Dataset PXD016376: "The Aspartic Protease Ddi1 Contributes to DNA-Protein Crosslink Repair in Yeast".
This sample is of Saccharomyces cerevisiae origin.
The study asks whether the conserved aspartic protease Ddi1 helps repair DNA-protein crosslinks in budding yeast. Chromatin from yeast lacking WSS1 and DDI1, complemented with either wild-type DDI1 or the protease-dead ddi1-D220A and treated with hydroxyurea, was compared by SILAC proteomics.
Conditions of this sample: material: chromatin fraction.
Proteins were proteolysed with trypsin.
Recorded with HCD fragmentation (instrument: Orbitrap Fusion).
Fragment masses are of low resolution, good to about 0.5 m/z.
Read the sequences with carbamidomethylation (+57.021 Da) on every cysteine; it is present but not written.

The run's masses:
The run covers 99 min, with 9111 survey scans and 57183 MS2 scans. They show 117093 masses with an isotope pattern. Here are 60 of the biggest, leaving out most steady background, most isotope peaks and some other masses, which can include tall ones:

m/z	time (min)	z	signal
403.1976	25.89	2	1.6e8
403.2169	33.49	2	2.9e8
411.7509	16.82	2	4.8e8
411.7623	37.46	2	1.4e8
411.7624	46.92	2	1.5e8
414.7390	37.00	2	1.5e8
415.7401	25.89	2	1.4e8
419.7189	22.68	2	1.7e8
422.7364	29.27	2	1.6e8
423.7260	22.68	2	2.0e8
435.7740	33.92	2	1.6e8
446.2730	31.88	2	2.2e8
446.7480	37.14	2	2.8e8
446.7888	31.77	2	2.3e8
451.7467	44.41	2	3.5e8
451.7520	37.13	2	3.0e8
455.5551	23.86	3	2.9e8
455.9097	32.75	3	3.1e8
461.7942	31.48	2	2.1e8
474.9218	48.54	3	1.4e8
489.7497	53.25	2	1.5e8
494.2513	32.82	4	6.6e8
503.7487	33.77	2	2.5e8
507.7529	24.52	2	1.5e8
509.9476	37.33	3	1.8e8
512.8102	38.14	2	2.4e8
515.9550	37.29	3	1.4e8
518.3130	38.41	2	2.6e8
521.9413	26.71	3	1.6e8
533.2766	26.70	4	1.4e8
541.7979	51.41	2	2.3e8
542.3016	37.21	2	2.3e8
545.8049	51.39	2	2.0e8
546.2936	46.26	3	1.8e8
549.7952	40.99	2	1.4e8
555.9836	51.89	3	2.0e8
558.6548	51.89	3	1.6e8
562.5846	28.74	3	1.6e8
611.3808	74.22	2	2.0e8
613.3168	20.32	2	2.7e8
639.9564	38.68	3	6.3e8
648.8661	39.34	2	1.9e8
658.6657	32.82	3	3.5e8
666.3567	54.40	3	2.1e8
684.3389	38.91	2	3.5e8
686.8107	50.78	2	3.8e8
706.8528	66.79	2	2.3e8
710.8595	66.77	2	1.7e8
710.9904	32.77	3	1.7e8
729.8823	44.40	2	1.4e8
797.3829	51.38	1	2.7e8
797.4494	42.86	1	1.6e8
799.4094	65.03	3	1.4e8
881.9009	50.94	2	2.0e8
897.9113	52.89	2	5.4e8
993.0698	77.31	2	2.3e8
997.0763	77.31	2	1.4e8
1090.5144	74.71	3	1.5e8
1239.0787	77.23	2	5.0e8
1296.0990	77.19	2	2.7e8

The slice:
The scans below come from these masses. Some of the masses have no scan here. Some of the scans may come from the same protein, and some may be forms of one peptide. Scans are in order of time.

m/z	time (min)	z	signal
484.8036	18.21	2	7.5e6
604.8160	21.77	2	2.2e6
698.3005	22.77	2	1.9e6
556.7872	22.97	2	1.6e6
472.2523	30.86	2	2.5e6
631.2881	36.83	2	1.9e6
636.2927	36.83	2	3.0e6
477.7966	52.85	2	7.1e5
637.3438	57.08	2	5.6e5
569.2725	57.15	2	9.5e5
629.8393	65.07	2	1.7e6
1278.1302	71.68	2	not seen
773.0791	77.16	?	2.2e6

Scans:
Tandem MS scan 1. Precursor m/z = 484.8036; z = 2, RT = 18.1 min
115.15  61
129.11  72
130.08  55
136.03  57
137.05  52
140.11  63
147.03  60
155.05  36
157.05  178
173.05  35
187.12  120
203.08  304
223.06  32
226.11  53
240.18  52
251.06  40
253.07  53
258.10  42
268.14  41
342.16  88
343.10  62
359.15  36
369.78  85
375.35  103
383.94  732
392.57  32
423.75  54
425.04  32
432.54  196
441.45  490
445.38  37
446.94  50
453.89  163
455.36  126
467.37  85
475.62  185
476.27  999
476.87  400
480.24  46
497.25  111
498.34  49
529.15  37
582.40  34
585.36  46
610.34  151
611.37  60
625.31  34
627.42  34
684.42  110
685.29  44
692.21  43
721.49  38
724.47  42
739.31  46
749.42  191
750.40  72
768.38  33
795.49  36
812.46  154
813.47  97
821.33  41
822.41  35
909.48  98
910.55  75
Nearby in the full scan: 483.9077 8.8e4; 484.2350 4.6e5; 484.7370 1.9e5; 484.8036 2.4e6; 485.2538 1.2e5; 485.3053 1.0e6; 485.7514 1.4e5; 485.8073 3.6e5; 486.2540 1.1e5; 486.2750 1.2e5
Peptide candidates: {"RQVLIRPS": "50%", "RQVLLRPS": "50%"}
Protein: Small ribosomal subunit protein uS8A (RPS22A, P0C0W1) (or a close relative)
Identified fragments for the leading candidate: y2 at 203.08, y3 at 359.15, y5 at 585.36, y6 at 684.42, y7 at 812.46, b4 at 497.25, b5 at 610.34, b6 2+ at 383.94, y3-NH3 at 342.16, y7-NH3 at 795.49, b2-NH3 at 268.14, b4-NH3 at 480.24, b6-NH3 at 749.42, a1 at 129.11, a5 at 582.40, p-H2O 2+ at 475.62, b4 iso1 at 498.34, b5 iso1 at 611.37, y6 iso1 at 685.29, b6-NH3 iso1 at 750.40, y7 iso1 at 813.47

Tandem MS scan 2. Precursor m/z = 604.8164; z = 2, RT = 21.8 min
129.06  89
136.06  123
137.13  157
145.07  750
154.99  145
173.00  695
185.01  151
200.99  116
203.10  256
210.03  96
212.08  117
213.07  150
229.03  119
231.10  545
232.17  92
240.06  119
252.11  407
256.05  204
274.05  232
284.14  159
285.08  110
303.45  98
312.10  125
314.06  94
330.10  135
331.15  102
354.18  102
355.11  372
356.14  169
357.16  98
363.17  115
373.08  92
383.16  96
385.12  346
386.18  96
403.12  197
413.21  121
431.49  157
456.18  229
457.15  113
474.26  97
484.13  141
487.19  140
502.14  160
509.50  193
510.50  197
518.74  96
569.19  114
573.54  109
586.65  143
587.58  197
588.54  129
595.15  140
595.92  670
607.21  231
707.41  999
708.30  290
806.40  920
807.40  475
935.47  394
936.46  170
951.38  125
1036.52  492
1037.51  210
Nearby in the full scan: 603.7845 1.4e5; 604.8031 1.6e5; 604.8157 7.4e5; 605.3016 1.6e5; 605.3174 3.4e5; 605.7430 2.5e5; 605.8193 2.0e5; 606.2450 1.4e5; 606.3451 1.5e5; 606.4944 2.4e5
Peptide candidates: {"TATEVTPQEPK(+8)": "99%"}
Protein: DNA-directed RNA polymerases I and III subunit RPAC2 (RPC19, P28000)
Identified fragments: y2 at 252.11, y6 at 707.41, y6 2+ at 354.18, y7 at 806.40, y8 at 935.47, y9 at 1036.52, y9 2+ at 518.74, b2 at 173.00, b3 at 274.05, b4 at 403.12, b5 at 502.14, y1-H2O at 137.13, y3-H2O at 363.17, b3-H2O at 256.05, b4-H2O at 385.12, b5-H2O at 484.13, a2 at 145.07, b2-H2O or y1 at 154.99, p-H2O 2+ at 595.92, b4-H2O iso1 at 386.18, y6 iso1 at 708.30, y7 iso1 at 807.40, y8 iso1 at 936.46, y9 iso1 at 1037.51

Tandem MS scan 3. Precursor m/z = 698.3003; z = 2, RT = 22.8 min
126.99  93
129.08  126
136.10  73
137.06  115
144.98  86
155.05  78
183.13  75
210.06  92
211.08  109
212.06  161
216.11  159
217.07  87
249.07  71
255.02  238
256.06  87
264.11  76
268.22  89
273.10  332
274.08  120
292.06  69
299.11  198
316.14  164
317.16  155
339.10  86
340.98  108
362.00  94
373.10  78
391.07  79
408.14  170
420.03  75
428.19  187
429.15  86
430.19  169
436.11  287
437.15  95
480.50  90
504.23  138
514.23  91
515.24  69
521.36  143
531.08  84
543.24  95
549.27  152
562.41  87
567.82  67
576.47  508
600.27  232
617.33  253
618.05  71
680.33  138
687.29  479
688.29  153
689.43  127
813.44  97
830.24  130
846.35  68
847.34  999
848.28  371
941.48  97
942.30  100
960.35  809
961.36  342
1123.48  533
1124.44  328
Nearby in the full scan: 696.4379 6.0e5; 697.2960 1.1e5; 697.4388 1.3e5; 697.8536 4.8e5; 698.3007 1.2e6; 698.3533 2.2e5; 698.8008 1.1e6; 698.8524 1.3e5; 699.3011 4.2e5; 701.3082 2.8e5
Peptide candidates: {"GSQYLCSGDESGK(+8)": "99%"}
Protein: Actin-interacting protein 1 (AIP1, P46680)
Identified fragments: y1 at 155.05, y2 at 212.06, y3 at 299.11, y4 at 428.19, y5 at 543.24, y6 at 600.27, y7 at 687.29, y8 at 847.34, y9 at 960.35, y10 at 1123.48, y10 2+ at 562.41, b2 at 144.98, b3 at 273.10, b4 at 436.11, b5 at 549.27, y1-H2O at 137.06, b2-H2O at 126.99, b3-H2O at 255.02, a4 at 408.14, Y immonium at 136.10, b4 iso1 at 437.15, y7 iso1 at 688.29, y8 iso1 at 848.28, y9 iso1 at 961.36, y10 iso1 at 1124.44

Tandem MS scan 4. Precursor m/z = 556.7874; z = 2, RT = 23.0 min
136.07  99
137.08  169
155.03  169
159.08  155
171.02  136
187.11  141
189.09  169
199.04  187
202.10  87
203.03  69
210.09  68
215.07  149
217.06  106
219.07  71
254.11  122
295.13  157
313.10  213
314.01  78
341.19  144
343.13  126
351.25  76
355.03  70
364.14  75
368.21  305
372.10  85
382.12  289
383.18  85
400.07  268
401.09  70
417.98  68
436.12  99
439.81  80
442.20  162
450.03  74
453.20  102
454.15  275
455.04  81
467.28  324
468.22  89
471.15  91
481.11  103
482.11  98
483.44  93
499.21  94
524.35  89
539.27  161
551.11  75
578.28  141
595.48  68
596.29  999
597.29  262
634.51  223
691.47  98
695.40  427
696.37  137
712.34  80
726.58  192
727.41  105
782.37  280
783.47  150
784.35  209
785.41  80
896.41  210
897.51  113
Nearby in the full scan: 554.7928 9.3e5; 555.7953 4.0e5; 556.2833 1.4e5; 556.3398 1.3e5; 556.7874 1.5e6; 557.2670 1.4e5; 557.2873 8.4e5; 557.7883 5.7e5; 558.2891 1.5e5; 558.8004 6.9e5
Peptide candidates: {"ESNSVEVNVK(+8)": "99%"}
Protein: Actin-interacting protein 1 (AIP1, P46680)
Identified fragments: y1 at 155.03, y2 at 254.11, y3 at 368.21, y4 at 467.28, y5 at 596.29, y6 at 695.40, y7 at 782.37, y8 at 896.41, b2 at 217.06, b4 at 417.98, y1-H2O at 137.08, y3-NH3 at 351.25, y5-H2O at 578.28, b2-H2O at 199.04, b3-H2O at 313.10, b4-H2O at 400.07, b5-H2O at 499.21, a2 at 189.09, y4 iso1 at 468.22, y5 iso1 at 597.29, y6 iso1 at 696.37, y7 iso1 at 783.47, y8 iso1 at 897.51

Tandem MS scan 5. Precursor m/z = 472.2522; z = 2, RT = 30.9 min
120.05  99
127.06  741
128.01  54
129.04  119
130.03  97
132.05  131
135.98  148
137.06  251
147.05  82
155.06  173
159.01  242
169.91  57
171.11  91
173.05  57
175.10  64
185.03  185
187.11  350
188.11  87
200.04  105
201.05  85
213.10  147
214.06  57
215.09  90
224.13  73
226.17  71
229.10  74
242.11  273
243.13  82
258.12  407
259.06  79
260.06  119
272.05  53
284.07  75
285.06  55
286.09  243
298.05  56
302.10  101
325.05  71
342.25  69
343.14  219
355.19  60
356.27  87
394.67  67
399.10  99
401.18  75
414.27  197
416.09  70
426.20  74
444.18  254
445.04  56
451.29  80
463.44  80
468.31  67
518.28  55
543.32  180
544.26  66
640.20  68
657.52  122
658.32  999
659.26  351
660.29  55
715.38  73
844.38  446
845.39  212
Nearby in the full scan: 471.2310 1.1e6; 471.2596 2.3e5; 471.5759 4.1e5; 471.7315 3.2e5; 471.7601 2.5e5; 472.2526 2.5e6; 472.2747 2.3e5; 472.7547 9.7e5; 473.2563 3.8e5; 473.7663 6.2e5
Peptide candidates: {"VWDVTTSK(+8)": "99%"}
Protein: Actin-interacting protein 1 (AIP1, P46680)
Identified fragments: y1 at 155.06, y2 at 242.11, y3 at 343.14, y4 at 444.18, y5 at 543.32, y6 at 658.32, y7 at 844.38, b2 at 286.09, b3 at 401.18, y1-H2O at 137.06, y2-H2O at 224.13, y3-H2O at 325.05, y4-H2O at 426.20, y6-H2O at 640.20, a2 at 258.12, W immonium at 159.01, y4 iso1 at 445.04, y5 iso1 at 544.26, y6 iso1 at 659.26, y7 iso1 at 845.39

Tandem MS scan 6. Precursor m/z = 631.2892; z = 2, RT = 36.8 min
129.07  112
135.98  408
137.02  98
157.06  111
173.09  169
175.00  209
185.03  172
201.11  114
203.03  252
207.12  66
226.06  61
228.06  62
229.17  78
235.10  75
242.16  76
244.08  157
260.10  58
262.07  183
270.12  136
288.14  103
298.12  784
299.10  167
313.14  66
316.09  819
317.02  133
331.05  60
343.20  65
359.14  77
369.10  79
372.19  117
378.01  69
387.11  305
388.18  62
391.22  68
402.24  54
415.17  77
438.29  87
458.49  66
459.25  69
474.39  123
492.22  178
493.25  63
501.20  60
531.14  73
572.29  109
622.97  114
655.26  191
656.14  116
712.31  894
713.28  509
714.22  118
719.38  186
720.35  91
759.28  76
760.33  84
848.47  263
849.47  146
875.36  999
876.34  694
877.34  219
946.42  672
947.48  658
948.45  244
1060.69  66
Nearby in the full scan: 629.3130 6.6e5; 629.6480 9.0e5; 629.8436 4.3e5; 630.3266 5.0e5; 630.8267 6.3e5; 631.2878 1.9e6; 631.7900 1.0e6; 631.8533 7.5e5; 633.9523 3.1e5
Peptide candidates: {"DSLAYGYTESR": "99%"}
Protein: Clustered mitochondria protein 1 (CLU1, Q03690)
Identified fragments: y2 at 262.07, y3 at 391.22, y4 at 492.22, y5 at 655.26, y6 at 712.31, y7 at 875.36, y7 2+ at 438.29, y8 at 946.42, b2 at 203.03, b3 at 316.09, b4 at 387.11, y1-H2O at 157.06, y2-H2O at 244.08, b2-H2O at 185.03, b3-H2O at 298.12, b4-H2O at 369.10, a3 at 288.14, a4 at 359.14, a2 or y1 at 175.00, Y immonium at 135.98, b4 iso1 at 388.18, y4 iso1 at 493.25, y6 iso1 at 713.28, y7 iso1 at 876.34

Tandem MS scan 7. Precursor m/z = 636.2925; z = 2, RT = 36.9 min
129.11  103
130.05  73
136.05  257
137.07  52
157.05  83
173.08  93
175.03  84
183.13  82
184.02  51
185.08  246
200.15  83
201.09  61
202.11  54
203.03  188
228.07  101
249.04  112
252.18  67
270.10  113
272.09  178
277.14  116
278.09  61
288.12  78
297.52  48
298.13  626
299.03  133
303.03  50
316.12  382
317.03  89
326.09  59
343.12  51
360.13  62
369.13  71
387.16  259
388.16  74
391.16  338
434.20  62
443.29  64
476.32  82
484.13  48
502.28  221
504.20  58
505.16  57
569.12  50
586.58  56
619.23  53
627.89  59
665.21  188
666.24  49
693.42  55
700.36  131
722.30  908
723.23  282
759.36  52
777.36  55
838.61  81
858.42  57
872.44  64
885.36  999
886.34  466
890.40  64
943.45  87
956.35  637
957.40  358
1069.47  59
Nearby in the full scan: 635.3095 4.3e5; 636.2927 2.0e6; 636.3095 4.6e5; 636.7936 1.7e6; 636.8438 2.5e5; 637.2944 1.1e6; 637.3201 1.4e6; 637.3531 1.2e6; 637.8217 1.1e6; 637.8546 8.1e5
Relative to scan 6, this peptide measures about 10.01 Da heavier. Shared peaks include scan 6's b2, b3 and b4. Moved by the same mass: scan 6's y2 to 272.09, y4 to 502.28, y5 to 665.21, y6 to 722.30, y7 to 885.36.
Peptide candidates: {"DSLAYGYTESR(+10)": "99%"}
Protein: Clustered mitochondria protein 1 (CLU1, Q03690)
Identified fragments: y1 at 185.08, y2 at 272.09, y4 at 502.28, y5 at 665.21, y6 at 722.30, y7 at 885.36, y7 2+ at 443.29, y8 at 956.35, b2 at 203.03, b3 at 316.12, b4 at 387.16, y4-H2O at 484.13, b3-H2O at 298.13, b4-H2O at 369.13, a2 at 175.03, a3 at 288.12, Y immonium at 136.05, b4 iso1 at 388.16, y5 iso1 at 666.24, y6 iso1 at 723.23, y7 iso1 at 886.34, y8 iso1 at 957.40

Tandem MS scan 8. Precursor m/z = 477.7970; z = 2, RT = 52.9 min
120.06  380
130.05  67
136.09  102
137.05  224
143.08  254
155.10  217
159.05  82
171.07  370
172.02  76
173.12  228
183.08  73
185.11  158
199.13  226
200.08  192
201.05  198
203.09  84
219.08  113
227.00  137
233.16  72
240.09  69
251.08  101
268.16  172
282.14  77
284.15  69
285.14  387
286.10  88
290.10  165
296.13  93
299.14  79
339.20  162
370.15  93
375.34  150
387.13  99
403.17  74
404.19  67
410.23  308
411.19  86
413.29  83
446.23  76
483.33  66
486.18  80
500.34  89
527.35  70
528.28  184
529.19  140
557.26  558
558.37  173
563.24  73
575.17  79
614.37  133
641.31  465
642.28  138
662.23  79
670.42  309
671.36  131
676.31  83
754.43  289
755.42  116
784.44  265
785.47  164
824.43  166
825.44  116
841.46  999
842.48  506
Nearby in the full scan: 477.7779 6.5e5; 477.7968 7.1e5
Peptide candidates: {"LGNLFAALK(+8)": "99%"}
Protein: Clustered mitochondria protein 1 (CLU1, Q03690)
Identified fragments: y1 at 155.10, y2 at 268.16, y3 at 339.20, y4 at 410.23, y5 at 557.26, y6 at 670.42, y7 at 784.44, y8 at 841.46, b2 at 171.07, b3 at 285.14, y1-H2O at 137.05, y8-NH3 at 824.43, b5-H2O at 527.35, b5-NH3 at 528.28, a2 at 143.08, F immonium at 120.06, y4 iso1 at 411.19, y5 iso1 at 558.37, y6 iso1 at 671.36, y7 iso1 at 785.47, y8 iso1 at 842.48

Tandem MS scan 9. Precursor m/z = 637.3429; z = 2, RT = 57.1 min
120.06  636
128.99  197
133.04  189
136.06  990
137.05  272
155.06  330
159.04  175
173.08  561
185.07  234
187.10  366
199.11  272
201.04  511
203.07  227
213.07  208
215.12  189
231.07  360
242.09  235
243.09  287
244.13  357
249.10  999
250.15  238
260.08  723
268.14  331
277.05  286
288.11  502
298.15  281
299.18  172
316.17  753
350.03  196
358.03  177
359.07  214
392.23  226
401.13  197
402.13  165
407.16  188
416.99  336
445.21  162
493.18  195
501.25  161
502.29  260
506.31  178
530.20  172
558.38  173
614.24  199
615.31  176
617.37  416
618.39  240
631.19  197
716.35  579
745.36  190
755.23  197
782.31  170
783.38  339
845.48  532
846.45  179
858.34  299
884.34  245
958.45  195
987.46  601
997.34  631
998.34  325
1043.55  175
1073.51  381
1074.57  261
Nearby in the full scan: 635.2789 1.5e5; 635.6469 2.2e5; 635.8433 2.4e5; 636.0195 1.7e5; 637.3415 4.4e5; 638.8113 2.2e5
Peptide candidates: {"LSDLEVSFDLK(+8)": "99%"}
Protein: Actin-interacting protein 1 (AIP1, P46680)
Identified fragments: y1 at 155.06, y2 at 268.14, y4 at 530.20, y5 at 617.37, y6 at 716.35, y7 at 845.48, y8 at 958.45, y9 at 1073.51, b2 at 201.04, b3 at 316.17, b5 at 558.38, b3-H2O at 298.15, a2 at 173.08, a3 at 288.11, a4 at 401.13, F immonium at 120.06, y7 iso1 at 846.45, y9 iso1 at 1074.57

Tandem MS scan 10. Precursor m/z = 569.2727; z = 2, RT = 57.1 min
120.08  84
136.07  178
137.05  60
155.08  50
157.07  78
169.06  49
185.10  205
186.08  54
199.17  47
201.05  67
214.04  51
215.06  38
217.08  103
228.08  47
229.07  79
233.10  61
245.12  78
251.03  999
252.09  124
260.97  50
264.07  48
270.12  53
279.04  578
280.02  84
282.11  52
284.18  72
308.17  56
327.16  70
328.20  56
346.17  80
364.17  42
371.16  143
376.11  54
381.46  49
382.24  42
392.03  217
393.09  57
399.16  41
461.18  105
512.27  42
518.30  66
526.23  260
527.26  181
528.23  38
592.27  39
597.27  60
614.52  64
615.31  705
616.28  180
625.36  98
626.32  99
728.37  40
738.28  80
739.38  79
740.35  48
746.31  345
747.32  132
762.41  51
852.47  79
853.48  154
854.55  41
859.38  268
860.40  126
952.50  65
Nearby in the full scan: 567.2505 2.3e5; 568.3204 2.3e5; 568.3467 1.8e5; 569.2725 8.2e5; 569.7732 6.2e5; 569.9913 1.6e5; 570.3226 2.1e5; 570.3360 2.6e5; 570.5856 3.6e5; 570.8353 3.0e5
Peptide candidates: {"DYLMPFTDK(+8)": "99%"}
Protein: Probable mannosyltransferase KTR3 (KTR3, P38130)
Identified fragments: y1 at 155.08, y2 at 270.12, y3 at 371.16, y4 at 518.30, y5 at 615.31, y5 2+ at 308.17, y6 at 746.31, y7 at 859.38, b2 at 279.04, b3 at 392.03, y5-H2O at 597.27, y6-H2O at 728.37, b2-H2O at 260.97, a2 at 251.03, a3 at 364.17, a5 at 592.27, F immonium at 120.08, Y immonium at 136.07, b3 iso1 at 393.09, y5 iso1 at 616.28, y6 iso1 at 747.32, y7 iso1 at 860.40

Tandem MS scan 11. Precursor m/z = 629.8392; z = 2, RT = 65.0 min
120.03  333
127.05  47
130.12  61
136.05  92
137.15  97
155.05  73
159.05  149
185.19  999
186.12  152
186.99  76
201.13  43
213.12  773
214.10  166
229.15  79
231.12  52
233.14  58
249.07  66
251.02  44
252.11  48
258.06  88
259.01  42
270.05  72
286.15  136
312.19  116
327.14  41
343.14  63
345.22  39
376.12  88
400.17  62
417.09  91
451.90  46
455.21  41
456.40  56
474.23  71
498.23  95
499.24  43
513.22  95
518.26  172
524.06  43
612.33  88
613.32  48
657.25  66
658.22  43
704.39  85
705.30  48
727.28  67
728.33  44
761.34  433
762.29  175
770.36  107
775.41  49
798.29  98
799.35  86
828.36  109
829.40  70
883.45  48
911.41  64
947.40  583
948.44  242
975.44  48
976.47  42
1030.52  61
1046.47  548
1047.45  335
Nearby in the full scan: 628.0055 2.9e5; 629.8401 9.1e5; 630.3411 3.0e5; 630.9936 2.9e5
Peptide candidates: {"VIVWGWTFDK(+8)": "99%"}
Protein: Actin-interacting protein 1 (AIP1, P46680)
Identified fragments: y1 at 155.05, y2 at 270.05, y3 at 417.09, y4 at 518.26, y5 at 704.39, y6 at 761.34, y7 at 947.40, y7 2+ at 474.23, y8 at 1046.47, b2 at 213.12, b3 at 312.19, b4 at 498.23, y1-H2O at 137.15, y2-H2O at 252.11, y3-NH3 at 400.17, a2 at 185.19, F immonium at 120.03, W immonium at 159.05, b4 iso1 at 499.24, y5 iso1 at 705.30, y6 iso1 at 762.29, y7 iso1 at 948.44, y8 iso1 at 1047.45

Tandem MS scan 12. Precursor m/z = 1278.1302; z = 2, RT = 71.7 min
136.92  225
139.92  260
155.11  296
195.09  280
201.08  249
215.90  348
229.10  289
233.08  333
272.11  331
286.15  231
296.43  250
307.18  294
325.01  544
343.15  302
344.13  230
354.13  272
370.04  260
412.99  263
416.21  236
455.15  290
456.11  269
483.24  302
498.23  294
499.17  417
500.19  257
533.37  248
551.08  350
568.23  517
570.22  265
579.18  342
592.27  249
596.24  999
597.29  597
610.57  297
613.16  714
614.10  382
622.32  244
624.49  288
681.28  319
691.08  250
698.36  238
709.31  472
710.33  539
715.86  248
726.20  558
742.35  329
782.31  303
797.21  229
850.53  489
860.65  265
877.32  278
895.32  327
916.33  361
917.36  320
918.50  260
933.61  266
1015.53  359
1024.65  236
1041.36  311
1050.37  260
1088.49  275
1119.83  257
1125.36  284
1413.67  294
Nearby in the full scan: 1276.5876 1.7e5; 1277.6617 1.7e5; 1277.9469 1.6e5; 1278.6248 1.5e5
Peptide candidates: {"DGVNNLLWETPSTLVSSGADACIK(+8)": "99%"}
Protein: Actin-interacting protein 1 (AIP1, P46680)
Identified fragments: y1 at 155.11, y4 at 499.17, y7 at 742.35, y9 at 916.33, y10 at 1015.53, y14 at 1413.67, b3 at 272.11, b6 at 613.16, b7 at 726.20, b9 at 1041.36, y1-H2O at 136.92, b7-NH3 at 709.31, b8-NH3 at 895.32, b10-NH3 at 1125.36, b6-NH3 or y5-H2O at 596.24, a7 or y14-H2O 2+ at 698.36

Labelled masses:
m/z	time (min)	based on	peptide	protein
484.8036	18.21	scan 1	RQVLIRPS (I or L uncertain)	RPS22A (or a close relative)
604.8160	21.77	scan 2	TATEVTPQEPK(+8)	RPC19
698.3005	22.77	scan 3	GSQYLCSGDESGK(+8)	AIP1
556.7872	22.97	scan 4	ESNSVEVNVK(+8)	AIP1
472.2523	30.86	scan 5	VWDVTTSK(+8)	AIP1
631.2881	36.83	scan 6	DSLAYGYTESR	CLU1
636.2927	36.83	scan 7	DSLAYGYTESR(+10)	CLU1
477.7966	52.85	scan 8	LGNLFAALK(+8)	CLU1
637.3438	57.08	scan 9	LSDLEVSFDLK(+8)	AIP1
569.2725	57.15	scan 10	DYLMPFTDK(+8)	KTR3
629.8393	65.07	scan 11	VIVWGWTFDK(+8)	AIP1
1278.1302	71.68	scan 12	DGVNNLLWETPSTLVSSGADACIK(+8)	AIP1
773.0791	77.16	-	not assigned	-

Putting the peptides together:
- Scans 3, 4, 5, 9, 11 and 12: 6 peptides of Actin-interacting protein 1 (AIP1, P46680). These scans cover residues 77-109, 278-285, 474-484 and 585-608 of its 615 residues.
- Scans 6, 7 and 8: 2 peptides of Clustered mitochondria protein 1 (CLU1, Q03690). These scans cover residues 1143-1162 of its 1277 residues.